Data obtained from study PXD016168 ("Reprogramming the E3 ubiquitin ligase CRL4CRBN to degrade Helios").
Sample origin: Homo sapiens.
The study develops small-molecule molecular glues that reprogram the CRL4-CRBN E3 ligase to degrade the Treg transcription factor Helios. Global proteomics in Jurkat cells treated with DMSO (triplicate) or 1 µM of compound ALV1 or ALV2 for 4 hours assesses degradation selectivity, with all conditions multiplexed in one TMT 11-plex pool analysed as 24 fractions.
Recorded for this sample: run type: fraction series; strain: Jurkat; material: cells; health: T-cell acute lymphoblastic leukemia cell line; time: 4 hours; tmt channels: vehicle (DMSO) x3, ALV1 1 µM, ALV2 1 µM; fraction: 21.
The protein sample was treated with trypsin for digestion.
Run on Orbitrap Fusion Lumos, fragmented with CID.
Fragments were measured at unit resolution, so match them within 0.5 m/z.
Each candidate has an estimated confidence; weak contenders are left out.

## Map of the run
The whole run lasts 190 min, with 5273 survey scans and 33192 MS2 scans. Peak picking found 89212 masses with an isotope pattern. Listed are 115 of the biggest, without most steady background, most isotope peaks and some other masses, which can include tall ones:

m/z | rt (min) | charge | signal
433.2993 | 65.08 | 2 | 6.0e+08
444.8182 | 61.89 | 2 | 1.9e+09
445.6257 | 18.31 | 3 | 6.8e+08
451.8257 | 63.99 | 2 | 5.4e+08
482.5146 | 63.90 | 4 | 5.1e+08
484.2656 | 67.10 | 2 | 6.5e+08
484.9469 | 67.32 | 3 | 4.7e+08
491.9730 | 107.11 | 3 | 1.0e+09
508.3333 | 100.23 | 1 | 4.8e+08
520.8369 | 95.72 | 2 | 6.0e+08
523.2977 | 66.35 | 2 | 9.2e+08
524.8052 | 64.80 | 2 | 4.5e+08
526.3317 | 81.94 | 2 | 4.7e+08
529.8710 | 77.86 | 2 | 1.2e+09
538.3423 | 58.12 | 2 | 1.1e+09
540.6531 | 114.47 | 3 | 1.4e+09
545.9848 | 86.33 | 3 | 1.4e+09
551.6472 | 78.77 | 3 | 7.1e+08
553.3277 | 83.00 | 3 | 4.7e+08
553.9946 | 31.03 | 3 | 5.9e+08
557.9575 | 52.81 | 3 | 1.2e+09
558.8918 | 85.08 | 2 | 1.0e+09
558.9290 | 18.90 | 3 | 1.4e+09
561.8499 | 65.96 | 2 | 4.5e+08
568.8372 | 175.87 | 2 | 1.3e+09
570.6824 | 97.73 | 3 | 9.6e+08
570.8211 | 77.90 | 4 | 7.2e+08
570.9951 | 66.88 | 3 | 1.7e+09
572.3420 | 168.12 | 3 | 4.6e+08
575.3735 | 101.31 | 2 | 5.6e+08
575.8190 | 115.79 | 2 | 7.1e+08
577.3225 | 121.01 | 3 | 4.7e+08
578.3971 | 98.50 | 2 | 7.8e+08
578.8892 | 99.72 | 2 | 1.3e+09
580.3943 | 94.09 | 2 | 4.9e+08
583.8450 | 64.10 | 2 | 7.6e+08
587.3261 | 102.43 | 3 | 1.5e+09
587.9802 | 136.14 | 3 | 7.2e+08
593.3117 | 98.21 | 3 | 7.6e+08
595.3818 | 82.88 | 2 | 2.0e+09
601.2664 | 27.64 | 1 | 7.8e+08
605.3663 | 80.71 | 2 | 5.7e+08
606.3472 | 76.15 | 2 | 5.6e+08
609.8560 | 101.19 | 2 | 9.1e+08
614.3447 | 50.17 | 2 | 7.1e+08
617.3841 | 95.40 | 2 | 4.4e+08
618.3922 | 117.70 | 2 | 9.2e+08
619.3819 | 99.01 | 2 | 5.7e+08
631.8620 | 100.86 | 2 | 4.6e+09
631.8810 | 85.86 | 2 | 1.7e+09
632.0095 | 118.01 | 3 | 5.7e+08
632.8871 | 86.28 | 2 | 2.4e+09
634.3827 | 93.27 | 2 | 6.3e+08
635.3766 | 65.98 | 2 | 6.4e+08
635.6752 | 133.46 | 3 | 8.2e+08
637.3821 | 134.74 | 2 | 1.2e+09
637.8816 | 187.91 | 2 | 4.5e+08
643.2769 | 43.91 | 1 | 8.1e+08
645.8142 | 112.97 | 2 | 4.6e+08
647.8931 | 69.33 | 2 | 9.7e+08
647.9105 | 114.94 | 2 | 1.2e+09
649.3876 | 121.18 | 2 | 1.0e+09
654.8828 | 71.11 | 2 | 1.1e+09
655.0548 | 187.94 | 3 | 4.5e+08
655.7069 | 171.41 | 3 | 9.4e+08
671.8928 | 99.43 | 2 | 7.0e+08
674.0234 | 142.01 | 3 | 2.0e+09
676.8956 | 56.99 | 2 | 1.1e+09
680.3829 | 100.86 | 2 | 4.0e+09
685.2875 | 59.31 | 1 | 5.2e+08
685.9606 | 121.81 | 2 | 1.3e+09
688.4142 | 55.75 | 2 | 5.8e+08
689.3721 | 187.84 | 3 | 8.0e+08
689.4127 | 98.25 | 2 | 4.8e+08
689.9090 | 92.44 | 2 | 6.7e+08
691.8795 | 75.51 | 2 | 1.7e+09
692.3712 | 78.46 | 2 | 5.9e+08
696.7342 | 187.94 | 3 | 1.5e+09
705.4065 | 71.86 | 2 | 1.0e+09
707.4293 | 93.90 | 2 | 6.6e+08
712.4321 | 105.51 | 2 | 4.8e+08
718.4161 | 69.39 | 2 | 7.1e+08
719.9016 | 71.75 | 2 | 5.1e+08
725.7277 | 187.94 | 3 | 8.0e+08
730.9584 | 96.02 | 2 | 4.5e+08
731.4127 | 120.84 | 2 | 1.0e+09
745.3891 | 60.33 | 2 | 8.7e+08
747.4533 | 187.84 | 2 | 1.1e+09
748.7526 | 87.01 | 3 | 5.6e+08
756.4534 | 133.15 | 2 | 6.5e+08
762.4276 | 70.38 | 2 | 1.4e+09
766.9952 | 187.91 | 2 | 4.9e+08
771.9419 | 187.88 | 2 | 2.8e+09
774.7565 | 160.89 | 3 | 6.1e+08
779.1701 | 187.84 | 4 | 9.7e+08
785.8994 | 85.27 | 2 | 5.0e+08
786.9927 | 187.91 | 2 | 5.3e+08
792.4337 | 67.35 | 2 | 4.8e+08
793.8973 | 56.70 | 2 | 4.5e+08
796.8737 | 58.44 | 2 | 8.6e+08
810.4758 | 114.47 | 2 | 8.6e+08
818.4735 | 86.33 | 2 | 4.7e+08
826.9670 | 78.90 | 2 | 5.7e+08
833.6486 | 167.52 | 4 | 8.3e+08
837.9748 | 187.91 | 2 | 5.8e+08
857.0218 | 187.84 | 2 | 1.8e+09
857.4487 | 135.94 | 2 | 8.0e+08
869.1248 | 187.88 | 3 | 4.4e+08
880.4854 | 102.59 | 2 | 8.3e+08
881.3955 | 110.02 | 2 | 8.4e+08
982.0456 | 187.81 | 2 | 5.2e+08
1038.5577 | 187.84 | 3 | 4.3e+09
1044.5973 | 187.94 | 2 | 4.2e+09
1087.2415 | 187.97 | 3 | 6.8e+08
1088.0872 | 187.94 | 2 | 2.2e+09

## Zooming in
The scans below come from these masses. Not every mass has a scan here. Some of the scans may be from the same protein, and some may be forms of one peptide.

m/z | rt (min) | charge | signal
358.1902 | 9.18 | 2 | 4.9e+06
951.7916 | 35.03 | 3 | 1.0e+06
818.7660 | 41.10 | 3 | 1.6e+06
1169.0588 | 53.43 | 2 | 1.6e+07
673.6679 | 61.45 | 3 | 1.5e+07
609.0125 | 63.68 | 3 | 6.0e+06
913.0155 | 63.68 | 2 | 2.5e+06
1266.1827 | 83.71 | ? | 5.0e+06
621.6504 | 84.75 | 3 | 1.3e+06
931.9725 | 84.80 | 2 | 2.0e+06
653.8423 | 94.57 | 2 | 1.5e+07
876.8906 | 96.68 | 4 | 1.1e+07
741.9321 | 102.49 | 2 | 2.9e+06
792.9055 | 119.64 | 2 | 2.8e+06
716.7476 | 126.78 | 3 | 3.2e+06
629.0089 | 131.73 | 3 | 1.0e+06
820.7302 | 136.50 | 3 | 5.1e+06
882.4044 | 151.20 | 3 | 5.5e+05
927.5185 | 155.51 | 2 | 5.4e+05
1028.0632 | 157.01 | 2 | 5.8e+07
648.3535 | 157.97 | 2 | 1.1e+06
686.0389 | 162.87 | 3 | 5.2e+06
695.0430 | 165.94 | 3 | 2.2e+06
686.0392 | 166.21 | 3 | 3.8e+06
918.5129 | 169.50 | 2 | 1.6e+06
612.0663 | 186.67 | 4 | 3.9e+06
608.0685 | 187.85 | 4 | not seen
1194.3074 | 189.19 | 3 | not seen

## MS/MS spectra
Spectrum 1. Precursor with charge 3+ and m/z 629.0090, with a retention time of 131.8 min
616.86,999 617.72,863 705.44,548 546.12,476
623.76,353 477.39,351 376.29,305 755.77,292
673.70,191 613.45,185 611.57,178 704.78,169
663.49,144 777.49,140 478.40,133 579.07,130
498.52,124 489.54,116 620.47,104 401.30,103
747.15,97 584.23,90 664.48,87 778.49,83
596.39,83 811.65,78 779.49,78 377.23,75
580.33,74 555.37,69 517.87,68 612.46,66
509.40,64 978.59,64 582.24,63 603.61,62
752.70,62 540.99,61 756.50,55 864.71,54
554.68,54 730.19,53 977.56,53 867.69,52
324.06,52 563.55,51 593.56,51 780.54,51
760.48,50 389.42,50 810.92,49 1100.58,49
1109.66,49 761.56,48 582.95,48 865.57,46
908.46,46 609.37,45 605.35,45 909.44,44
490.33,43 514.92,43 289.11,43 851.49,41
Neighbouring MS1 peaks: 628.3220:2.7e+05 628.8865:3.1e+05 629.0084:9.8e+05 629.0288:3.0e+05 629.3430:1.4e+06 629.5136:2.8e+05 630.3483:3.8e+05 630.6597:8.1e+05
First choice: [TMT6plex]-YTEGVQ[Deamidated]SLNWTK[TMT6plex]
Estimated confidence: 95%
From: FACT complex subunit SPT16 (SUPT16H, Q9Y5B9)
Annotation:
| m/z | ion |
|---|---|
| 376.29 | y1 +K[TMT6plex] |
| 477.39 | y2 +T |
| 663.49 | y3 +W |
| 777.49 | y4 +N |
| 747.15 | y11^2 |
| 908.46 | b6 |
| 498.52 | b7^2 +S |
| 704.78 | b10^2 +LNW |
| 755.77 | b11^2 +T |
| 760.48 | y4-NH3 |
| 605.35 | b3-H2O |
| 546.12 | b8-H2O^2 |
| 489.54 | y6^2 or b7-H2O^2 |
| 377.23 | y1 isotope |
| 478.40 | y2 isotope |
| 778.49 | y4 isotope |

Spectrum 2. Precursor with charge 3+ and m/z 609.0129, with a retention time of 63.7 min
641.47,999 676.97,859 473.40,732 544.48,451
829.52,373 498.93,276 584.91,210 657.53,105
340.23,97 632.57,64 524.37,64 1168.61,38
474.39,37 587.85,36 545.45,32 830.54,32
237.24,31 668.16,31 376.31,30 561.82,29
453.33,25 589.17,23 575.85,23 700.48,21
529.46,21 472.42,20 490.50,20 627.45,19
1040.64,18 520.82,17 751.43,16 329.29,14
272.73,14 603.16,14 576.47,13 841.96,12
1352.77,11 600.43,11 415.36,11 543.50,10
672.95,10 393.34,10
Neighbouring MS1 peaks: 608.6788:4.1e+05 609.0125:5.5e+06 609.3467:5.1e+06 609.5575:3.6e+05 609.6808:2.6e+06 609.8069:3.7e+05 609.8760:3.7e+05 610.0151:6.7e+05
First choice: DK[TMT6plex]ALHFYTFPK[TMT6plex]
Estimated confidence: 85%
From: THAP domain-containing protein 11 (THAP11, Q96EK4)
Annotation:
| m/z | ion |
|---|---|
| 376.31 | y1 +K[TMT6plex] |
| 1168.61 | y7 |
| 584.91 | y7^2 |
| 641.47 | y8^2 +L |
| 544.48 | b3 +DK[TMT6plex]A |
| 657.53 | b4 +L |
| 575.85 | y7-H2O^2 |
| 632.57 | y8-H2O^2 |
| 473.40 | y2 or b2 |
| 676.97 | y9^2 or b9^2 |
| 545.45 | b3 isotope |

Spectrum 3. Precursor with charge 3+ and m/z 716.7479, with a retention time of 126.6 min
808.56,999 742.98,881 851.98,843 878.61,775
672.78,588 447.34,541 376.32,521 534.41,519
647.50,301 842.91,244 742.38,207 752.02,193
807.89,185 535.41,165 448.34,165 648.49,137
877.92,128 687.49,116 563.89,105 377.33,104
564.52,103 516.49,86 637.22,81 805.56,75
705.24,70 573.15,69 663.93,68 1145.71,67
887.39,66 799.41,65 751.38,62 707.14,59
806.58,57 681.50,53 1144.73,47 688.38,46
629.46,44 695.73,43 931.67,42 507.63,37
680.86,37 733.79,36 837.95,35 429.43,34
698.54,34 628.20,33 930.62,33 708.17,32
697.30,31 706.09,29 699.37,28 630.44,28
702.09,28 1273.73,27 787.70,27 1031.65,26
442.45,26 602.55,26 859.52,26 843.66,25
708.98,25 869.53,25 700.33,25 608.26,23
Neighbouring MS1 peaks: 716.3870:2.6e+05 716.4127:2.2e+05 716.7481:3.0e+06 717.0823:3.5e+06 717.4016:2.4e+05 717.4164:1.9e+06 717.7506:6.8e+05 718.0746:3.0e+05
First choice: [TMT6plex]-VIDGTSGATLQASALSAK[TMT6plex]
Estimated confidence: 99%
From: Dual E2 ubiquitin-conjugating enzyme/E3 ubiquitin-protein ligase BIRC6 (BIRC6, Q9NR09)
Annotation:
| m/z | ion |
|---|---|
| 376.32 | y1 +K[TMT6plex] |
| 447.34 | y2 +A |
| 534.41 | y3 +S |
| 647.50 | y4 +L |
| 805.56 | y6 +SA |
| 442.45 | b2 +[TMT6plex]-VI |
| 930.62 | b8 |
| 1031.65 | b9 +T |
| 516.49 | b9^2 |
| 1144.73 | b10 +L |
| 672.78 | b12^2 +QA |
| 807.89 | b15^2 +SAL |
| 429.43 | y2-H2O |
| 629.46 | y4-H2O |
| 563.89 | b10-H2O^2 |
| 742.38 | b14-H2O^2 |
| 877.92 | b17-H2O^2 |
| 687.49 | a5 |
| 637.22 | b11^2 or y11-NH3^2 |
| 377.33 | y1 isotope |
| 448.34 | y2 isotope |
| 535.41 | y3 isotope |
| 648.49 | y4 isotope |

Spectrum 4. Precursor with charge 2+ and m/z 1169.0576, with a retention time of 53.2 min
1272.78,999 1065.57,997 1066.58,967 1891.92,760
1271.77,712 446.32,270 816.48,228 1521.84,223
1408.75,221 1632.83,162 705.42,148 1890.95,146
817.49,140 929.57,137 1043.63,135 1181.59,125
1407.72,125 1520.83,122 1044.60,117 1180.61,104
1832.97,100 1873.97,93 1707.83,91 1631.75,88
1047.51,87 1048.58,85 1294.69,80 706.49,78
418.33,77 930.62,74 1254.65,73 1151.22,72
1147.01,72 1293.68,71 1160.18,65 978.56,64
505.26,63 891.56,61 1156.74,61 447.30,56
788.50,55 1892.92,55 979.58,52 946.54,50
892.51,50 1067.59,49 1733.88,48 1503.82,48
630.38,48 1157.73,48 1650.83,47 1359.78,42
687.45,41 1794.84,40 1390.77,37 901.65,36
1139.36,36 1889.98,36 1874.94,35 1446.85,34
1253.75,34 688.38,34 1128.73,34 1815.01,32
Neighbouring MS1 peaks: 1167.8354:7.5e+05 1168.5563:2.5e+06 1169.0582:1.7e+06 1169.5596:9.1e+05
First choice: [TMT6plex]-SEPSGEIN[Deamidated]IDSSGETVGSGER
Estimated confidence: 90%
From: Condensin-2 complex subunit D3 (NCAPD3, P42695)
Annotation:
| m/z | ion |
|---|---|
| 505.26 | y5 |
| 705.42 | y7 +TV |
| 891.56 | y9 +GE |
| 978.56 | y10 +S |
| 1065.57 | y11 +S |
| 1180.61 | y12 +D |
| 1293.68 | y13 +I |
| 1408.75 | y14 +N[Deamidated] |
| 1521.84 | y15 +I |
| 1650.83 | y16 +E |
| 1707.83 | y17 +G |
| 1794.84 | y18 +S |
| 1891.92 | y19 +P |
| 946.54 | y19^2 |
| 446.32 | b2 +[TMT6plex]-SE |
| 630.38 | b4 +PS |
| 816.48 | b6 +GE |
| 929.57 | b7 +I |
| 1044.60 | b8 +N[Deamidated] |
| 1272.78 | b10 +ID |
| 1359.78 | b11 +S |
| 1446.85 | b12 +S |
| 1632.83 | b14 +GE |
| 1733.88 | b15 +T |
| 1832.97 | b16 +V |
| 1889.98 | b17 +G |
| 1047.51 | y11-H2O |
| 1390.77 | y14-H2O |
| 1873.97 | y19-H2O |
| 1254.65 | b10-H2O |
| 1815.01 | b16-H2O |
| 418.33 | a2 |
| 788.50 | a6 |
| 901.65 | a7 |
| 1160.18 | prec-H2O^2 |
| 447.30 | b2 isotope |
| 706.49 | y7 isotope |
| 930.62 | b7 isotope |
| 1892.92 | y19 isotope |

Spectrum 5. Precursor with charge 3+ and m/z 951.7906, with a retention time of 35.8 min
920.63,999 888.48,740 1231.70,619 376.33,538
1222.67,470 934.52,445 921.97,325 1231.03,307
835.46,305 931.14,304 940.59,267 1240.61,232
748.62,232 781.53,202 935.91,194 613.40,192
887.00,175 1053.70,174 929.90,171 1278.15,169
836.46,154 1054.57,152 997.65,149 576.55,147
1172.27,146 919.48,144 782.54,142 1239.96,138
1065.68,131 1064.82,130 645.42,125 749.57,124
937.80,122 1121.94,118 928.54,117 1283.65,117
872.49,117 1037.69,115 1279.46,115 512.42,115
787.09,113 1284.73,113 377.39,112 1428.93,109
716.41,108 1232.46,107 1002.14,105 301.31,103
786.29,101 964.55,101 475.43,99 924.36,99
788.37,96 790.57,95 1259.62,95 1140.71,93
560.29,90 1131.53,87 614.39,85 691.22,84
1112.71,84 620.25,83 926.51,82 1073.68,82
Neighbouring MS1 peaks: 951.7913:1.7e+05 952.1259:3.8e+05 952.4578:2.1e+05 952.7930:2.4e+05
First choice: unassigned

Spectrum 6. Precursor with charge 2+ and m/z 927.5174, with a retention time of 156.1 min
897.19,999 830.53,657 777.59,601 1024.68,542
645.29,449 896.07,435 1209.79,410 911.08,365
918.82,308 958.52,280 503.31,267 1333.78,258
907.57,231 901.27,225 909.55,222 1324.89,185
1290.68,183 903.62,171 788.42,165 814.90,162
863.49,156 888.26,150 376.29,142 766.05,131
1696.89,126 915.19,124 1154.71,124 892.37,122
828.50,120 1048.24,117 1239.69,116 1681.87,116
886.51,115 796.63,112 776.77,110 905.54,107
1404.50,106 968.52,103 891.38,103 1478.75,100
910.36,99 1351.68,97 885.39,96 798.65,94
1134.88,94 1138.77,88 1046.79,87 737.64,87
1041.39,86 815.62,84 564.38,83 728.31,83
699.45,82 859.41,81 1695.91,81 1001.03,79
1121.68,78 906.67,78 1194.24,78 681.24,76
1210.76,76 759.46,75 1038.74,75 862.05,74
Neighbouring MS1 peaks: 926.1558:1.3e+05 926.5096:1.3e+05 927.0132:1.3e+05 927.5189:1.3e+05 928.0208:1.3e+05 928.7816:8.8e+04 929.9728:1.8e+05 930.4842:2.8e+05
First choice: [TMT6plex]-GNEN[Deamidated]ANGAPAITLLIR
Estimated confidence: 70%
From: FACT complex subunit SPT16 (SUPT16H, Q9Y5B9), if the peptide is right
Annotation:
| m/z | ion |
|---|---|
| 728.31 | y6 |
| 1024.68 | y10 |
| 1138.77 | y11 +N |
| 1209.79 | y12 +A |
| 1324.89 | y13 +N[Deamidated] |
| 645.29 | b4 |
| 830.53 | b6 +AN |
| 958.52 | b8 +GA |
| 1239.69 | b11 +PAI |
| 1121.68 | y11-NH3 |
| 699.45 | b5-NH3 |
| 1038.74 | b9-NH3 |
| 859.41 | a7 |
| 918.82 | prec-H2O^2 |
| 1210.76 | y12 isotope |

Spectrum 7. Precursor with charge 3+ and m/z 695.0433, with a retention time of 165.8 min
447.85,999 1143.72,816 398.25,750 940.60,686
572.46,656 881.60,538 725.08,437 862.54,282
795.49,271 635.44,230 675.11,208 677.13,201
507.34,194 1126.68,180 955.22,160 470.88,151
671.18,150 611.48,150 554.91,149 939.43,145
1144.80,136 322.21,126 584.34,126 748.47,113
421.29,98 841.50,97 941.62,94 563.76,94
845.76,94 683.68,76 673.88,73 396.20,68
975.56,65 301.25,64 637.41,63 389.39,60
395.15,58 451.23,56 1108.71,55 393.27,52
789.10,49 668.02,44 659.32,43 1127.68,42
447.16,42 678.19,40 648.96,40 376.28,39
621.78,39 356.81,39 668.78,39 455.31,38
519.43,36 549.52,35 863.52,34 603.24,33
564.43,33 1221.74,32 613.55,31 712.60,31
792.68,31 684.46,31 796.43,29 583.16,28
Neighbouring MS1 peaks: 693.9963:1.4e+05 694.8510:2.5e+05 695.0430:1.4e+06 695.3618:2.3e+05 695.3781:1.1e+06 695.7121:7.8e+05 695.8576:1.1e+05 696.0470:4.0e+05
First choice: [TMT6plex]-APGEQT[Formyl]VPALNLQNAFR
Estimated confidence: 90%
From: FACT complex subunit SPT16 (SUPT16H, Q9Y5B9)
Annotation:
| m/z | ion |
|---|---|
| 322.21 | y2 +FR |
| 393.27 | y3 +A |
| 507.34 | y4 +N |
| 635.44 | y5 +Q |
| 748.47 | y6 +L |
| 862.54 | y7 +N |
| 975.56 | y8 +L |
| 1143.72 | y10 +PA |
| 572.46 | y10^2 |
| 301.25 | b1 +[TMT6plex]-A |
| 398.25 | b2 +P |
| 455.31 | b3 +G |
| 584.34 | b4 +E |
| 712.60 | b5 +Q |
| 841.50 | b6 +T[Formyl] |
| 421.29 | b6^2 |
| 940.60 | b7 +V |
| 470.88 | b7^2 |
| 519.43 | b8^2 +P |
| 1108.71 | b9 +A |
| 554.91 | b9^2 |
| 1221.74 | b10 +L |
| 611.48 | b10^2 |
| 725.08 | b12^2 +NL |
| 789.10 | b13^2 +Q |
| 881.60 | b15^2 +NA |
| 955.22 | b16^2 +F |
| 376.28 | y3-NH3 |
| 1126.68 | y10-NH3 |
| 863.52 | y7 isotope |
| 941.62 | b7 isotope |
| 1127.68 | y10-NH3 isotope |
| 1144.80 | y10 isotope |

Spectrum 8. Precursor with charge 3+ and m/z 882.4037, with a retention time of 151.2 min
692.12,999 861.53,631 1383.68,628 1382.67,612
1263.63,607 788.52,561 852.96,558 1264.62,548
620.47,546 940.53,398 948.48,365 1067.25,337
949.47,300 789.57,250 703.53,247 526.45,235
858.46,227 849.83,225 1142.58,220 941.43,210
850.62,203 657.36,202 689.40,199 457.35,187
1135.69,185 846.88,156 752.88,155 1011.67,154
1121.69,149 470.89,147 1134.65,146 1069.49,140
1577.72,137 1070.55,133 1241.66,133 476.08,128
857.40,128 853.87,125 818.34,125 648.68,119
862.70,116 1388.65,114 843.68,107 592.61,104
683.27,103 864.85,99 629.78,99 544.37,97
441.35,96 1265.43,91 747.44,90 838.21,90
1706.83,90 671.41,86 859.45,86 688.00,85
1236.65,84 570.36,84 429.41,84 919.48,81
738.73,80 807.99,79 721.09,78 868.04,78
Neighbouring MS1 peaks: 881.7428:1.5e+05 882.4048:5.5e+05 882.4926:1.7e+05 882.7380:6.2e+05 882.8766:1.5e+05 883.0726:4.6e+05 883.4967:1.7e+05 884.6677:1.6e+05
First choice: [TMT6plex]-SVC[Carbamidomethyl]LVC[Carbamidomethyl]WEPTDEPWSEHER
Estimated confidence: 99%
From: Dual E2 ubiquitin-conjugating enzyme/E3 ubiquitin-protein ligase BIRC6 (BIRC6, Q9NR09)
Annotation:
| m/z | ion |
|---|---|
| 441.35 | y3 +HER |
| 570.36 | y4 +E |
| 657.36 | y5 +S |
| 940.53 | y7 +PW |
| 470.89 | y7^2 |
| 1069.49 | y8 +E |
| 429.41 | y10^3 +TD |
| 1382.67 | y11 +P |
| 692.12 | y11^2 |
| 849.83 | y13^2 +WE |
| 689.40 | b4 |
| 788.52 | b5 +V |
| 948.48 | b6 +C[Carbamidomethyl] |
| 1134.65 | b7 +W |
| 1263.63 | b8 +E |
| 747.44 | y12-H2O^2 |
| 671.41 | b4-H2O |
| 789.57 | b5 isotope |
| 941.43 | y7 isotope |
| 1264.62 | b8 isotope |
| 1383.68 | y11 isotope |

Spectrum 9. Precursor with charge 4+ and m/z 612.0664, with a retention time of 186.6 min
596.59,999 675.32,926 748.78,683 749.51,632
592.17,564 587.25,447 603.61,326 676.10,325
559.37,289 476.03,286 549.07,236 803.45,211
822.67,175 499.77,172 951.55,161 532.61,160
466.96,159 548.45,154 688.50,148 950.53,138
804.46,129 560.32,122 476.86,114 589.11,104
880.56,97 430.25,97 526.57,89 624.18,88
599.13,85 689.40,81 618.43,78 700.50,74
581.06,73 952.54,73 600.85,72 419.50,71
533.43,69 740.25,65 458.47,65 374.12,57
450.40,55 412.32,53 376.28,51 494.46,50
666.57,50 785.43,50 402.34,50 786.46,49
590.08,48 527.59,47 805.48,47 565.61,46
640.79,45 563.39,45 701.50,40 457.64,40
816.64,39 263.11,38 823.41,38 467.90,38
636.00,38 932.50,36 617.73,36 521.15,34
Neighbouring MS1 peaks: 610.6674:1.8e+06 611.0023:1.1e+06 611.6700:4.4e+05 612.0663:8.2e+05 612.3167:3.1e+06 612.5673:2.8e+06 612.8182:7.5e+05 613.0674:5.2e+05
First choice: [TMT6plex]-SLEEDM[Oxidation]FDGLILHHLFQR
Estimated confidence: 99%
From: Gamma-parvin (PARVG, Q9HBI0)
Annotation:
| m/z | ion |
|---|---|
| 563.39 | y4 |
| 700.50 | y5 +H |
| 950.53 | y7 +LH |
| 532.61 | y8^2 +I |
| 589.11 | y9^2 +L |
| 675.32 | y11^2 +DG |
| 548.45 | y13^3 +M[Oxidation]F |
| 430.25 | b2 +[TMT6plex]-SL |
| 559.37 | b3 +E |
| 688.50 | b4 +E |
| 803.45 | b5 +D |
| 412.32 | b2-H2O |
| 785.43 | b5-H2O |
| 402.34 | a2 |
| 476.03 | y7^2 or b6^2 |
| 748.78 | y12^2 or b11^2 |
| 560.32 | b3 isotope |
| 689.40 | b4 isotope |
| 701.50 | y5 isotope |
| 804.46 | b5 isotope |

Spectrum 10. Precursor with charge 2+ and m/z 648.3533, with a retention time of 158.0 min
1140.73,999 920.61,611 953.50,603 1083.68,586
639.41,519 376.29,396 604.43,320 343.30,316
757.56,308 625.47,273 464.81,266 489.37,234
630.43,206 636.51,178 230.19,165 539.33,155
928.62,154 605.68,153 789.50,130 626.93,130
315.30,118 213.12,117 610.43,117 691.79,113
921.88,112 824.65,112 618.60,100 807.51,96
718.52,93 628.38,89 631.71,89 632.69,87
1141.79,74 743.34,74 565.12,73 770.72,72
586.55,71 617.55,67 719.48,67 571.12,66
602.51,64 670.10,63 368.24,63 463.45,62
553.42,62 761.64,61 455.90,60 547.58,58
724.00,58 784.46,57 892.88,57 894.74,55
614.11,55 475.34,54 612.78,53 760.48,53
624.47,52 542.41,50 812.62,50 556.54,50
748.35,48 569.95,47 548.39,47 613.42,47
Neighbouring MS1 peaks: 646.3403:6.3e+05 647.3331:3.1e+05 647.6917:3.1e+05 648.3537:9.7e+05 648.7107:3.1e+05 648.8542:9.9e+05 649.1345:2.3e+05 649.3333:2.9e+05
First choice: [TMT6plex]-IPLGFYYGH
Estimated confidence: 99%
From: Dual E2 ubiquitin-conjugating enzyme/E3 ubiquitin-protein ligase BIRC6 (BIRC6, Q9NR09)
Annotation:
| m/z | ion |
|---|---|
| 213.12 | y2 +GH |
| 376.29 | y3 +Y |
| 539.33 | y4 +Y |
| 743.34 | y6 +GF |
| 953.50 | y8 +PL |
| 343.30 | b1 +[TMT6plex]-I |
| 553.42 | b3 +PL |
| 610.43 | b4 +G |
| 757.56 | b5 +F |
| 920.61 | b6 +Y |
| 1083.68 | b7 +Y |
| 1140.73 | b8 +G |
| 315.30 | a1 |
| 639.41 | prec-H2O^2 |
| 1141.79 | b8 isotope |

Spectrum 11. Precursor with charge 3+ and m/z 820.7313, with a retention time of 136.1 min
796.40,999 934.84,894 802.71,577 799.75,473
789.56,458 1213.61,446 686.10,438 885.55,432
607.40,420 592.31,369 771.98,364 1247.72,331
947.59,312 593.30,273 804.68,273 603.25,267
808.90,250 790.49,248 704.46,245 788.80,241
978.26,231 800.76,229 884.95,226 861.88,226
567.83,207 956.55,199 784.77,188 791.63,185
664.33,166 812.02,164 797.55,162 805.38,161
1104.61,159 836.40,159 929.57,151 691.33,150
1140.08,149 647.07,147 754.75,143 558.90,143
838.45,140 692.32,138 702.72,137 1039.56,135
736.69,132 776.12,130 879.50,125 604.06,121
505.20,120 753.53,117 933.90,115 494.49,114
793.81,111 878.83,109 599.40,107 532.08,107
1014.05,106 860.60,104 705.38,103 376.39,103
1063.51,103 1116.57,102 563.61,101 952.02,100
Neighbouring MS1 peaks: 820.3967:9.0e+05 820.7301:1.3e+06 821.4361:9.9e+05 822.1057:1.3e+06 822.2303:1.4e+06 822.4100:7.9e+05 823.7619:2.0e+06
First choice: [TMT6plex]-VVVFDASWNPC[Carbamidomethyl]HDAQAVC[Carbamidomethyl]R
Estimated confidence: 99%
From: Helicase ARIP4 (RAD54L2, Q9Y4B4)
Annotation:
| m/z | ion |
|---|---|
| 704.46 | y6 |
| 956.55 | y8 +HD |
| 1116.57 | y9 +C[Carbamidomethyl] |
| 558.90 | y9^2 |
| 1213.61 | y10 +P |
| 607.40 | y10^2 |
| 664.33 | y11^2 +N |
| 836.40 | y14^2 +ASW |
| 789.56 | b5 |
| 860.60 | b6 +A |
| 947.59 | b7 +S |
| 1247.72 | b9 +WN |
| 1014.05 | b16^2 |
| 1063.51 | b17^2 +V |
| 929.57 | b7-H2O |
| 705.38 | y6 isotope |
| 790.49 | b5 isotope |

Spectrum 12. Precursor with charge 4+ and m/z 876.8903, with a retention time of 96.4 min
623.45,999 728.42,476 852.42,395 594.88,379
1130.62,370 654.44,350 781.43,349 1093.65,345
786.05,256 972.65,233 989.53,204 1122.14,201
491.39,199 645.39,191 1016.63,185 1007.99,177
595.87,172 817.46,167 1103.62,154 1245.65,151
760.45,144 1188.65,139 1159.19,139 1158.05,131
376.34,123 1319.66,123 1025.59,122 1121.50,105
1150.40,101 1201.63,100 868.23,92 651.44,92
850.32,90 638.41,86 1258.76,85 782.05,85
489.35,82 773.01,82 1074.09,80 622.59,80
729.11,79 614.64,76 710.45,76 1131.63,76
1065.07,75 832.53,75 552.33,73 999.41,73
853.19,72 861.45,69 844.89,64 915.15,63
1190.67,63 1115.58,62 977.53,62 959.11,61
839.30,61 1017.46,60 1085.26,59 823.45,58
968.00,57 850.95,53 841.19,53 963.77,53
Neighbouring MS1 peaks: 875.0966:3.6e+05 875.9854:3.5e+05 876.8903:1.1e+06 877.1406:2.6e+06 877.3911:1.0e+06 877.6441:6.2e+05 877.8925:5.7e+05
First choice: [TMT6plex]-GDSGVDTQNSEGNADEEDPLGPNC[Carbamidomethyl]YYDK[TMT6plex]
Estimated confidence: 99%
From: Protein LSM14 homolog A (LSM14A, Q8ND56)
Annotation:
| m/z | ion |
|---|---|
| 376.34 | y1 +K[TMT6plex] |
| 491.39 | y2 +D |
| 654.44 | y3 +Y |
| 817.46 | y4 +Y |
| 977.53 | y5 +C[Carbamidomethyl] |
| 1188.65 | y7 +PN |
| 594.88 | y7^2 |
| 1245.65 | y8 +G |
| 623.45 | y8^2 |
| 728.42 | y10^2 +PL |
| 786.05 | y11^2 +D |
| 915.15 | y13^2 +EE |
| 972.65 | y14^2 +D |
| 1007.99 | y15^2 +A |
| 1093.65 | y17^2 +GN |
| 1158.05 | y18^2 +E |
| 1201.63 | y19^2 +S |
| 1258.76 | y20^2 +N |
| 489.35 | b3 +[TMT6plex]-GDS |
| 645.39 | b5 +GV |
| 760.45 | b6 +D |
| 861.45 | b7 +T |
| 989.53 | b8 +Q |
| 1103.62 | b9 +N |
| 1190.67 | b10 +S |
| 1319.66 | b11 +E |
| 781.43 | b14^2 +GNA |
| 968.00 | b17^2 +DEE |
| 1025.59 | b18^2 +D |
| 1074.09 | b19^2 +P |
| 1130.62 | b20^2 +L |
| 1159.19 | b21^2 +G |
| 959.11 | b17-H2O^2 |
| 1016.63 | b18-H2O^2 |
| 1121.50 | b20-H2O^2 |

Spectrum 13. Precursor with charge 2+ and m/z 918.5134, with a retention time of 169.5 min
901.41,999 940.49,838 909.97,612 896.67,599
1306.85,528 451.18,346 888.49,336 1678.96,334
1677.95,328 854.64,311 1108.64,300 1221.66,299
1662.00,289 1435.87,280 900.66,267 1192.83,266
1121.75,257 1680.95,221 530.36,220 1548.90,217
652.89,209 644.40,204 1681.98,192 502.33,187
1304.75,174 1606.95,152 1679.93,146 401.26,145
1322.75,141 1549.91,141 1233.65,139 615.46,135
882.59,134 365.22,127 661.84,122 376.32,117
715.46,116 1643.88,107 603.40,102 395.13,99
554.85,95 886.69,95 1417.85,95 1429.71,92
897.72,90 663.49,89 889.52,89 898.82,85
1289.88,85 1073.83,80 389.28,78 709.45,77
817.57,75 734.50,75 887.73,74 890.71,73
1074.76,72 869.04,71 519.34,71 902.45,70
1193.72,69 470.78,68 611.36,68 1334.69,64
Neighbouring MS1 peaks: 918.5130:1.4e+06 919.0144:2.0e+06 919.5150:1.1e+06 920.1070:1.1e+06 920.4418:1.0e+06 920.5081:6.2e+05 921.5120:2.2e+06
First choice: [TMT6plex]-GNENAN[Ammonia-loss]GAPAITLLIR
Estimated confidence: 70%
From: FACT complex subunit SPT16 (SUPT16H, Q9Y5B9), if the peptide is right
Annotation:
| m/z | ion |
|---|---|
| 615.46 | y5 |
| 896.67 | y8 +PAI |
| 1121.75 | y11 +N[Ammonia-loss]GA |
| 1192.83 | y12 +A |
| 1306.85 | y13 +N |
| 1435.87 | y14 +E |
| 1549.91 | y15 +N |
| 530.36 | b3 +[TMT6plex]-GNE |
| 644.40 | b4 +N |
| 715.46 | b5 +A |
| 940.49 | b8 +N[Ammonia-loss]GA |
| 1108.64 | b10 +PA |
| 1221.66 | b11 +I |
| 1322.75 | b12 +T |
| 1548.90 | b14 +LL |
| 1662.00 | b15 +I |
| 1289.88 | y13-NH3 |
| 709.45 | y14-H2O^2 |
| 1304.75 | b12-H2O |
| 1643.88 | b15-H2O |
| 502.33 | a3 |
| 401.26 | b2 or y3 |
| 1417.85 | b13-H2O or y14-H2O |
| 909.97 | prec-H2O^2 |
| 897.72 | y8 isotope |

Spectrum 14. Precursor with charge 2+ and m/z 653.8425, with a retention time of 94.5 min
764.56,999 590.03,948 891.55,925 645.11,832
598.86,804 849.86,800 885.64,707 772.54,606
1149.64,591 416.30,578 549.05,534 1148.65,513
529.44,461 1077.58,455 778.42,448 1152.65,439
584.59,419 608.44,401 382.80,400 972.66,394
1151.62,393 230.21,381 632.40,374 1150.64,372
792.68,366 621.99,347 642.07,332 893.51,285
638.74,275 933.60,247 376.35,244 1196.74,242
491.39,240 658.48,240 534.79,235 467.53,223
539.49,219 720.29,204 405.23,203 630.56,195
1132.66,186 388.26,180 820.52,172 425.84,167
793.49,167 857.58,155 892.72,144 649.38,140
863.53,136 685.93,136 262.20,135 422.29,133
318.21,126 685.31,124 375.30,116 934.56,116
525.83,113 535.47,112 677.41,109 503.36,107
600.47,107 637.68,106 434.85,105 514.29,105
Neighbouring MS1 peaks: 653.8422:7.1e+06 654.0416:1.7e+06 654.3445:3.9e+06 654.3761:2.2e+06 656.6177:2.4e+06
First choice: [TMT6plex]-WLENISC[Carbamidomethyl]R
Estimated confidence: 99%
From: Dimethyladenosine transferase 1, mitochondrial (TFB1M, Q8WVM0)
Annotation:
| m/z | ion |
|---|---|
| 422.29 | y3 +SC[Carbamidomethyl]R |
| 535.47 | y4 +I |
| 649.38 | y5 +N |
| 778.42 | y6 +E |
| 891.55 | y7 +L |
| 416.30 | b1 +[TMT6plex]-W |
| 529.44 | b2 +L |
| 658.48 | b3 +E |
| 772.54 | b4 +N |
| 885.64 | b5 +I |
| 972.66 | b6 +S |
| 1132.66 | b7 +C[Carbamidomethyl] |
| 318.21 | y2-NH3 |
| 405.23 | y3-NH3 |
| 388.26 | a1 |
| 630.56 | a3 |
| 857.58 | a5 |
| 645.11 | prec-H2O^2 |
| 892.72 | y7 isotope |

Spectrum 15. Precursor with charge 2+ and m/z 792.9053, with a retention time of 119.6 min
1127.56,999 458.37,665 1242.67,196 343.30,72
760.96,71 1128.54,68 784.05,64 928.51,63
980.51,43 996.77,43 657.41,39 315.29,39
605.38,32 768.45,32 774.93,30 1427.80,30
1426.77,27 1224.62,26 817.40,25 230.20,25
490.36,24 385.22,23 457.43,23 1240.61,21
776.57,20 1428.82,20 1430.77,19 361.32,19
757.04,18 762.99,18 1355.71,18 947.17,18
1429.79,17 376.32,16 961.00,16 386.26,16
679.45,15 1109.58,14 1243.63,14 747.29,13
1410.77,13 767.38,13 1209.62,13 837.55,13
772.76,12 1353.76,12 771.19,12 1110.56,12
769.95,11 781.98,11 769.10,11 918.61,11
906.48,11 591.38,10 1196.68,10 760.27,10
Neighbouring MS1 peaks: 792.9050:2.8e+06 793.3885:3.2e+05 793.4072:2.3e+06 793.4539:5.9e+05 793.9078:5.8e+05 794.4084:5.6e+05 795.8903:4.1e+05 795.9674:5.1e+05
First choice: [TMT6plex]-IN[Deamidated]FYC[Carbamidomethyl]PGSALGR
Estimated confidence: 99%
From: FACT complex subunit SPT16 (SUPT16H, Q9Y5B9)
Annotation:
| m/z | ion |
|---|---|
| 657.41 | y7 |
| 817.40 | y8 +C[Carbamidomethyl] |
| 980.51 | y9 +Y |
| 1127.56 | y10 +F |
| 1242.67 | y11 +N[Deamidated] |
| 343.30 | b1 +[TMT6plex]-I |
| 458.37 | b2 +N[Deamidated] |
| 605.38 | b3 +F |
| 768.45 | b4 +Y |
| 928.51 | b5 +C[Carbamidomethyl] |
| 1240.61 | b9 |
| 1353.76 | b10 +L |
| 1410.77 | b11 +G |
| 1224.62 | y11-H2O |
| 315.29 | a1 |
| 784.05 | prec-H2O^2 |
| 1128.54 | y10 isotope |
| 1243.63 | y11 isotope |

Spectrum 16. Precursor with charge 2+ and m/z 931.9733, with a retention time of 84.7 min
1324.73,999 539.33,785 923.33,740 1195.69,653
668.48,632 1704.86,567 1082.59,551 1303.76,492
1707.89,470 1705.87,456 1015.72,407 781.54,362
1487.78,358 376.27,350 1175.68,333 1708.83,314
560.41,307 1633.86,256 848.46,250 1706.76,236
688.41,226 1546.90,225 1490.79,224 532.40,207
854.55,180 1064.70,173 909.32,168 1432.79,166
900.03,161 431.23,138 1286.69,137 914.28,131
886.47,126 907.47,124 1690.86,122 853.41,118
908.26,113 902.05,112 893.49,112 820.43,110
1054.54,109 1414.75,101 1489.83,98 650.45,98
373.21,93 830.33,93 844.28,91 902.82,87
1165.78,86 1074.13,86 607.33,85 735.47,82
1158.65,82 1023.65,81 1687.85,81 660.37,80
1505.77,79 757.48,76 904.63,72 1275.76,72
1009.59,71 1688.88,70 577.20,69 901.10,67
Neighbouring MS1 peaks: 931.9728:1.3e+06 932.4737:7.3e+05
First choice: [TMT6plex]-SNEQC[Carbamidomethyl]SFIEYK[TMT6plex]
Estimated confidence: 99%
From: AP-4 complex subunit sigma-1 (AP4S1, Q9Y587)
Annotation:
| m/z | ion |
|---|---|
| 376.27 | y1 +K[TMT6plex] |
| 539.33 | y2 +Y |
| 668.48 | y3 +E |
| 781.54 | y4 +I |
| 1015.72 | y6 +SF |
| 1175.68 | y7 +C[Carbamidomethyl] |
| 1303.76 | y8 +Q |
| 1432.79 | y9 +E |
| 1546.90 | y10 +N |
| 431.23 | b2 +[TMT6plex]-SN |
| 560.41 | b3 +E |
| 688.41 | b4 +Q |
| 848.46 | b5 +C[Carbamidomethyl] |
| 1082.59 | b7 +SF |
| 1195.69 | b8 +I |
| 1324.73 | b9 +E |
| 1487.78 | b10 +Y |
| 650.45 | y3-H2O |
| 1158.65 | y7-NH3 |
| 1286.69 | y8-NH3 |
| 1414.75 | y9-H2O |
| 532.40 | a3 |
| 660.37 | a4 |
| 820.43 | a5 |
| 907.47 | a6 |
| 1054.54 | a7 |
| 923.33 | prec-H2O^2 |

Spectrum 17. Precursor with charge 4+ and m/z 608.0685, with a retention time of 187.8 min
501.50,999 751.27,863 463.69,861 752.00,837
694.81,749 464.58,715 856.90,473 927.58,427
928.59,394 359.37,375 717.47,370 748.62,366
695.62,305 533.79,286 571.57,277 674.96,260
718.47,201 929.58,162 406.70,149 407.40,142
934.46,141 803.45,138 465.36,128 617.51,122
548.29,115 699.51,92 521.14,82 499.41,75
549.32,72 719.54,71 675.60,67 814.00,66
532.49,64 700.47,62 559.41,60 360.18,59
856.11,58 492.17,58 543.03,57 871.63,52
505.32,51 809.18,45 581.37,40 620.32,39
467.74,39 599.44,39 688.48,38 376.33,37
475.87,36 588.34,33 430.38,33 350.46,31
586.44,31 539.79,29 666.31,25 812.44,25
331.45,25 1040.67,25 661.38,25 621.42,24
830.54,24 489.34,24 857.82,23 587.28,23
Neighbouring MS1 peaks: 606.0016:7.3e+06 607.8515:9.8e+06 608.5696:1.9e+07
Against scan 9, this peptide measures about 15.99 Da lighter. Recurring here: scan 9's b2, b3, b4 and b5.
First choice: [TMT6plex]-SLEEDMFDGLILHHLFQR
Estimated confidence: 99%
From: Gamma-parvin (PARVG, Q9HBI0)
Annotation:
| m/z | ion |
|---|---|
| 617.51 | y10^2 |
| 748.62 | y12^2 +FD |
| 814.00 | y13^2 +M |
| 871.63 | y14^2 +D |
| 430.38 | b2 +[TMT6plex]-SL |
| 559.41 | b3 +E |
| 688.48 | b4 +E |
| 803.45 | b5 +D |
| 934.46 | b6 +M |
| 674.96 | y11^2 or b10-H2O^2 |

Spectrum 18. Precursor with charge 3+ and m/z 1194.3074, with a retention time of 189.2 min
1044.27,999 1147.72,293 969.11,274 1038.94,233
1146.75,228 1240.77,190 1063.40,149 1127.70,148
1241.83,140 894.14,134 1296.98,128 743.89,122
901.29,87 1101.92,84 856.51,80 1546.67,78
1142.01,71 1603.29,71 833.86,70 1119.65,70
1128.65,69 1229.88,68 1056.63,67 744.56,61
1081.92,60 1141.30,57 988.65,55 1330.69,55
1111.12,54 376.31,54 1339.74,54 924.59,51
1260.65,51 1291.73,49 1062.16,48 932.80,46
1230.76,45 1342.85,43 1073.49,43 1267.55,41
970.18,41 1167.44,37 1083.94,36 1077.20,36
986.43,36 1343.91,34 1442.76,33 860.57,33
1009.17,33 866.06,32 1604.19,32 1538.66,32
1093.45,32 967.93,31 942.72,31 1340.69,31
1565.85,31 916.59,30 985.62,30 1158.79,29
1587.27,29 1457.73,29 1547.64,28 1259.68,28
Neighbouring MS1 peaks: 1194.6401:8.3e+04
First choice: [TMT6plex]-TLMVDPSQEVQENYNFLLQLQEELLK[TMT6plex] as its M+1 isotope
Estimated confidence: 85%
From: FACT complex subunit SPT16 (SUPT16H, Q9Y5B9)
Annotation:
| m/z | ion |
|---|---|
| 1101.92 | y7 |
| 1229.88 | y8 +Q |
| 1063.40 | b16^2 |
| 1296.98 | b20^2 |
| 1546.67 | b24^2 |

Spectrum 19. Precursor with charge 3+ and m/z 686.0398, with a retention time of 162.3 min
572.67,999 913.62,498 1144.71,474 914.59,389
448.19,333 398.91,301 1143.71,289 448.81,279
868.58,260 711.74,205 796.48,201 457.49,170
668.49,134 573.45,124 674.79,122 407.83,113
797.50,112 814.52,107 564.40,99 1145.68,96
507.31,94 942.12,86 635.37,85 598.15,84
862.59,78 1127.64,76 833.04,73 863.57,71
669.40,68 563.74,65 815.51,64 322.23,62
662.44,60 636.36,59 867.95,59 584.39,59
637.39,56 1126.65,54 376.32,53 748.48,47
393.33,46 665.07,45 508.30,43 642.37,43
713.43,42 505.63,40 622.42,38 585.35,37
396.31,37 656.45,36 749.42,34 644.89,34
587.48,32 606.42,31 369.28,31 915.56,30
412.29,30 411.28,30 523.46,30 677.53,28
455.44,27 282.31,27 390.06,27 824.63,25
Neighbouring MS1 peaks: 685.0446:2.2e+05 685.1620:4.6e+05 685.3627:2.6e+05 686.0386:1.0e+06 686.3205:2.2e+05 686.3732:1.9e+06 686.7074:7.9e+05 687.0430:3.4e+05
Relative to scan 7, the neutral mass is about 27.01 Da lighter. Recurring here: scan 7's y2, y3, y4, y5, y6, y7, y10 and y10^2. Shifted by that mass, divided by the ion's charge: that scan's b6 to 814.52, b6^2 to 407.83, b7 to 913.62, b7^2 to 457.49, b10^2 to 598.15.
First choice: [TMT6plex]-APGEQ[Deamidated]TVPALNLQNAFR
Estimated confidence: 95%
From: FACT complex subunit SPT16 (SUPT16H, Q9Y5B9)
Annotation:
| m/z | ion |
|---|---|
| 322.23 | y2 +FR |
| 393.33 | y3 +A |
| 507.31 | y4 +N |
| 635.37 | y5 +Q |
| 748.48 | y6 +L |
| 862.59 | y7 +N |
| 1143.71 | y10 +PAL |
| 572.67 | y10^2 |
| 455.44 | b3 +[TMT6plex]-APG |
| 584.39 | b4 +E |
| 713.43 | b5 +Q[Deamidated] |
| 814.52 | b6 +T |
| 407.83 | b6^2 |
| 913.62 | b7 +V |
| 457.49 | b7^2 |
| 598.15 | b10^2 +PAL |
| 711.74 | b12^2 +NL |
| 376.32 | y3-NH3 |
| 1126.65 | y10-NH3 |
| 796.48 | b6-H2O |
| 508.30 | y4 isotope |
| 815.51 | b6 isotope |

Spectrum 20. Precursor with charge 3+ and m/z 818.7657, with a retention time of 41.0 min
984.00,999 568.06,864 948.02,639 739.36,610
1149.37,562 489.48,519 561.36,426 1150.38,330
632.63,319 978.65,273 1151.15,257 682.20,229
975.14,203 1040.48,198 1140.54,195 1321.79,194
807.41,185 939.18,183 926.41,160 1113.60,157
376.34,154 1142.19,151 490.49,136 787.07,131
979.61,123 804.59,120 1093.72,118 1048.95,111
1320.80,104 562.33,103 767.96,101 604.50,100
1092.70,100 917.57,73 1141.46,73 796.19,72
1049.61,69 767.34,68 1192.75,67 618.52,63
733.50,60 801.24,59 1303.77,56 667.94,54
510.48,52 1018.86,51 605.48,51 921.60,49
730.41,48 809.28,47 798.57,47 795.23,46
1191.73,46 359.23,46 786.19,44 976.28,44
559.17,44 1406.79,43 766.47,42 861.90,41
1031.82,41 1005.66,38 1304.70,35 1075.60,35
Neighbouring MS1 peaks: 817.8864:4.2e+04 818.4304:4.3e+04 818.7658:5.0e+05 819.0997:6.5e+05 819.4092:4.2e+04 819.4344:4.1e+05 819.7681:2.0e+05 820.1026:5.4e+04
First choice: [TMT6plex]-ESDTK[TMT6plex]N[Deamidated]EVNGTSEDIK[TMT6plex]
Estimated confidence: 90%
From: Luc7-like protein 3 (LUC7L3, O95232)
Annotation:
| m/z | ion |
|---|---|
| 376.34 | y1 +K[TMT6plex] |
| 489.48 | y2 +I |
| 604.50 | y3 +D |
| 733.50 | y4 +E |
| 921.60 | y6 +TS |
| 978.65 | y7 +G |
| 1092.70 | y8 +N |
| 1191.73 | y9 +V |
| 1320.80 | y10 +E |
| 1048.95 | y15^2 |
| 359.23 | b1 +[TMT6plex]-E |
| 561.36 | b3 +SD |
| 510.48 | b5^2 +TK[TMT6plex] |
| 568.06 | b6^2 +N[Deamidated] |
| 632.63 | b7^2 +E |
| 682.20 | b8^2 +V |
| 739.36 | b9^2 +N |
| 926.41 | b13^2 |
| 1040.48 | b15^2 +DI |
| 1075.60 | y8-NH3 |
| 1303.77 | y10-NH3 |
| 490.49 | y2 isotope |
| 562.33 | b3 isotope |
| 605.48 | y3 isotope |
| 979.61 | y7 isotope |
| 1304.70 | y10-NH3 isotope |

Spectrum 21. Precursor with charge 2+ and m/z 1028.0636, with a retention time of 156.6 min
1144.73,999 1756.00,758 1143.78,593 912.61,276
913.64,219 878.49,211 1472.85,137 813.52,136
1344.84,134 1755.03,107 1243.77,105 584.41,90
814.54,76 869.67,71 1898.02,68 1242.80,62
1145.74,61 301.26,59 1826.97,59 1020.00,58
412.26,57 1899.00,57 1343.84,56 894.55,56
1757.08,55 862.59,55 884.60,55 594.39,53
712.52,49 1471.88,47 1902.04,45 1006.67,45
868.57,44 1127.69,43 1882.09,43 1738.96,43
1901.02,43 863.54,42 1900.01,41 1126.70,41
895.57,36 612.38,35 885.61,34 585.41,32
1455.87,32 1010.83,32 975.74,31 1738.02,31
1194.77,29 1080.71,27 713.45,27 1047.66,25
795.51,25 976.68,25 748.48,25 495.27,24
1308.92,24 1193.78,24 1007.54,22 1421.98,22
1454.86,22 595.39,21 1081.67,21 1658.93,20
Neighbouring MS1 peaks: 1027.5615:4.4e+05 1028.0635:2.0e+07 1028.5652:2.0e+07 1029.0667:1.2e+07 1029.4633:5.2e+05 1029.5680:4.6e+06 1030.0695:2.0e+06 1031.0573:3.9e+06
Against scan 19, this peptide measures about 0.98 Da lighter. The peaks in common include that scan's b4, y6, y7 and y10.
First choice: [TMT6plex]-APGEQTVPALNLQNAFR
Estimated confidence: 99%
From: FACT complex subunit SPT16 (SUPT16H, Q9Y5B9)
Annotation:
| m/z | ion |
|---|---|
| 748.48 | y6 |
| 862.59 | y7 +N |
| 975.74 | y8 +L |
| 1143.78 | y10 +PA |
| 1242.80 | y11 +V |
| 1343.84 | y12 +T |
| 1471.88 | y13 +Q |
| 1755.03 | y16 +PGE |
| 301.26 | b1 +[TMT6plex]-A |
| 584.41 | b4 +PGE |
| 712.52 | b5 +Q |
| 813.52 | b6 +T |
| 912.61 | b7 +V |
| 1080.71 | b9 +PA |
| 1193.78 | b10 +L |
| 1126.70 | y10-NH3 |
| 1454.86 | y13-NH3 |
| 1738.02 | y16-NH3 |
| 795.51 | b6-H2O |
| 894.55 | b7-H2O |
| 884.60 | a7 |
| 585.41 | b4 isotope |
| 713.45 | b5 isotope |
| 814.54 | b6 isotope |
| 976.68 | y8 isotope |
| 1081.67 | b9 isotope |

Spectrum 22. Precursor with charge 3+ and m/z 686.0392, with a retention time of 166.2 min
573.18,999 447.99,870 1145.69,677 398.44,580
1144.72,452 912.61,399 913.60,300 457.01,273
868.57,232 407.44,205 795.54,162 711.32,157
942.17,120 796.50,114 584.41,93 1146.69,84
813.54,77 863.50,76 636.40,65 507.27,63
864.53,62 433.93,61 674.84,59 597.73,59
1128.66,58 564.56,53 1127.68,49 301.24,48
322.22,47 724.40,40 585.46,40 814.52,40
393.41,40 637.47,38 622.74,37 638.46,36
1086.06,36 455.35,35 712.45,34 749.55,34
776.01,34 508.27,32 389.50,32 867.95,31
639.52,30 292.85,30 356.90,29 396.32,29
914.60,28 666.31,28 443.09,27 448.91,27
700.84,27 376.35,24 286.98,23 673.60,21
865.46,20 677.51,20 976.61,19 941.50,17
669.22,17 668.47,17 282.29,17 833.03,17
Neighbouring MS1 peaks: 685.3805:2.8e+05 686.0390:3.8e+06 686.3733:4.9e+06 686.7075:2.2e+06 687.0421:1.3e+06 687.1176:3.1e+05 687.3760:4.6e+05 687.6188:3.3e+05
The same precursor as scan 19, but 4 min later. A modification may sit on another residue here, which would move the fragments between the two sites. Shared peaks include that scan's b3, b4, b6^2, b7^2, b12^2, y2, y3 and y4.
First choice: [TMT6plex]-APGEQTVPALNLQ[Deamidated]NAFR
Estimated confidence: 50%
Other contenders: [TMT6plex]-APGEQTVPALNLQN[Deamidated]AFR (45%)
From: FACT complex subunit SPT16 (SUPT16H, Q9Y5B9)
Annotation, assuming the first:
| m/z | ion |
|---|---|
| 322.22 | y2 +FR |
| 393.41 | y3 +A |
| 507.27 | y4 +N |
| 636.40 | y5 +Q[Deamidated] |
| 749.55 | y6 +L |
| 863.50 | y7 +N |
| 976.61 | y8 +L |
| 1144.72 | y10 +PA |
| 573.18 | y10^2 |
| 301.24 | b1 +[TMT6plex]-A |
| 398.44 | b2 +P |
| 455.35 | b3 +G |
| 584.41 | b4 +E |
| 813.54 | b6 +QT |
| 407.44 | b6^2 |
| 912.61 | b7 +V |
| 457.01 | b7^2 |
| 711.32 | b12^2 |
| 1127.68 | y10-NH3 |
| 795.54 | b6-H2O |
| 585.46 | b4 isotope |
| 814.52 | b6 isotope |
| 913.60 | b7 isotope |

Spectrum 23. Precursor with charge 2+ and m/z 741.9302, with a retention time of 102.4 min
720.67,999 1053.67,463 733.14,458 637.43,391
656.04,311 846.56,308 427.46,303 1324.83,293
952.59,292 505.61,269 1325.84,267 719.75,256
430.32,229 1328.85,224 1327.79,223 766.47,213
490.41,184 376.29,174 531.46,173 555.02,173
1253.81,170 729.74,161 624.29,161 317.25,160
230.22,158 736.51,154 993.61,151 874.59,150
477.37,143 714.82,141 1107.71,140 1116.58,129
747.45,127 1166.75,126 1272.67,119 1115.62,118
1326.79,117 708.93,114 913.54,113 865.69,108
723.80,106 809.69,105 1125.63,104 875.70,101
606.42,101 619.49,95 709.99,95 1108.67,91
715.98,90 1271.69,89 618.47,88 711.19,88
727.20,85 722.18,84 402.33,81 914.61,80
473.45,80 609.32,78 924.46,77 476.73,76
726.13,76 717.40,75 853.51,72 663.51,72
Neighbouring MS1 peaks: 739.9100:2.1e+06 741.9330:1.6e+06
First choice: [TMT6plex]-SITSEVFNK[TMT6plex]
Estimated confidence: 99%
From: FACT complex subunit SPT16 (SUPT16H, Q9Y5B9)
Annotation:
| m/z | ion |
|---|---|
| 376.29 | y1 +K[TMT6plex] |
| 490.41 | y2 +N |
| 637.43 | y3 +F |
| 736.51 | y4 +V |
| 865.69 | y5 +E |
| 952.59 | y6 +S |
| 476.73 | y6^2 |
| 1053.67 | y7 +T |
| 1166.75 | y8 +I |
| 317.25 | b1 +[TMT6plex]-S |
| 430.32 | b2 +I |
| 531.46 | b3 +T |
| 618.47 | b4 +S |
| 747.45 | b5 +E |
| 846.56 | b6 +V |
| 993.61 | b7 +F |
| 1107.71 | b8 +N |
| 619.49 | y3-H2O |
| 402.33 | a2 |
| 733.14 | prec-H2O^2 |
| 1108.67 | b8 isotope |

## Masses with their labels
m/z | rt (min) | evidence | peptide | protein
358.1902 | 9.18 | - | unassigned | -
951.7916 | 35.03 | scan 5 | unassigned | -
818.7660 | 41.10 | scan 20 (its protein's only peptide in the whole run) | [TMT6plex]-ESDTK[TMT6plex]N[Deamidated]EVNGTSEDIK[TMT6plex] | LUC7L3 (rests on one peptide)
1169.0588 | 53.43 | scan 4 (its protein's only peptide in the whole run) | [TMT6plex]-SEPSGEIN[Deamidated]IDSSGETVGSGER | NCAPD3 (rests on one peptide)
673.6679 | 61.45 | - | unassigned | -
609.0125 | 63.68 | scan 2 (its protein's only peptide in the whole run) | DK[TMT6plex]ALHFYTFPK[TMT6plex] | THAP11 (rests on one peptide)
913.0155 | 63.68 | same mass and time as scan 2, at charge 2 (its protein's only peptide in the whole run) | DK[TMT6plex]ALHFYTFPK[TMT6plex] | THAP11 (rests on one peptide)
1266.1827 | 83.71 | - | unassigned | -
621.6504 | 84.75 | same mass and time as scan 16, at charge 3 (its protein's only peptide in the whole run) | [TMT6plex]-SNEQC[Carbamidomethyl]SFIEYK[TMT6plex] | AP4S1 (rests on one peptide)
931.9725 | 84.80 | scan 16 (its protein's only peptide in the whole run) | [TMT6plex]-SNEQC[Carbamidomethyl]SFIEYK[TMT6plex] | AP4S1 (rests on one peptide)
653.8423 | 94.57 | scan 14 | [TMT6plex]-WLENISC[Carbamidomethyl]R | TFB1M
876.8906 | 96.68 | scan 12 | [TMT6plex]-GDSGVDTQNSEGNADEEDPLGPNC[Carbamidomethyl]YYDK[TMT6plex] | LSM14A
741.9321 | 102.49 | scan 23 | [TMT6plex]-SITSEVFNK[TMT6plex] | SUPT16H
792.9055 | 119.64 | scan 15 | [TMT6plex]-IN[Deamidated]FYC[Carbamidomethyl]PGSALGR | SUPT16H
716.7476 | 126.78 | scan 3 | [TMT6plex]-VIDGTSGATLQASALSAK[TMT6plex] | BIRC6
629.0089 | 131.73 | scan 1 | [TMT6plex]-YTEGVQ[Deamidated]SLNWTK[TMT6plex] | SUPT16H
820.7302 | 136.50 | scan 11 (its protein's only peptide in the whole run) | [TMT6plex]-VVVFDASWNPC[Carbamidomethyl]HDAQAVC[Carbamidomethyl]R | RAD54L2 (rests on one peptide)
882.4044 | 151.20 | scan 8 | [TMT6plex]-SVC[Carbamidomethyl]LVC[Carbamidomethyl]WEPTDEPWSEHER | BIRC6
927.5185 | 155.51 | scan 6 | [TMT6plex]-GNEN[Deamidated]ANGAPAITLLIR (uncertain) | SUPT16H, if the peptide is right
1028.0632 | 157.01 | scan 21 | [TMT6plex]-APGEQTVPALNLQNAFR | SUPT16H
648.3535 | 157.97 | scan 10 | [TMT6plex]-IPLGFYYGH | BIRC6
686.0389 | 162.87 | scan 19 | [TMT6plex]-APGEQ[Deamidated]TVPALNLQNAFR | SUPT16H
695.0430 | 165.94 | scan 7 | [TMT6plex]-APGEQT[Formyl]VPALNLQNAFR | SUPT16H
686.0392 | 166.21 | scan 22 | [TMT6plex]-APGEQTVPALNLQ[Deamidated]NAFR (site uncertain) | SUPT16H
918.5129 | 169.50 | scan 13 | [TMT6plex]-GNENAN[Ammonia-loss]GAPAITLLIR (uncertain) | SUPT16H, if the peptide is right
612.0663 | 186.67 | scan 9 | [TMT6plex]-SLEEDM[Oxidation]FDGLILHHLFQR | PARVG
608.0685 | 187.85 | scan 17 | [TMT6plex]-SLEEDMFDGLILHHLFQR | PARVG
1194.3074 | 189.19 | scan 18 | [TMT6plex]-TLMVDPSQEVQENYNFLLQLQEELLK[TMT6plex] as its M+1 isotope | SUPT16H

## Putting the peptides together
- Scans 1, 7, 15, 18, 19, 21, 22 and 23: 5 peptides of FACT complex subunit SPT16 (SUPT16H, Q9Y5B9). These scans cover residues 188-196, 289-314, 570-581, 607-623 and 893-904 of its 1047 residues. Scans 6 and 13 may belong here too.
- Scans 3, 8 and 10: 3 peptides of Dual E2 ubiquitin-conjugating enzyme/E3 ubiquitin-protein ligase BIRC6 (BIRC6, Q9NR09). These scans cover residues 93-110, 332-350 and 1873-1881 of its 4857 residues.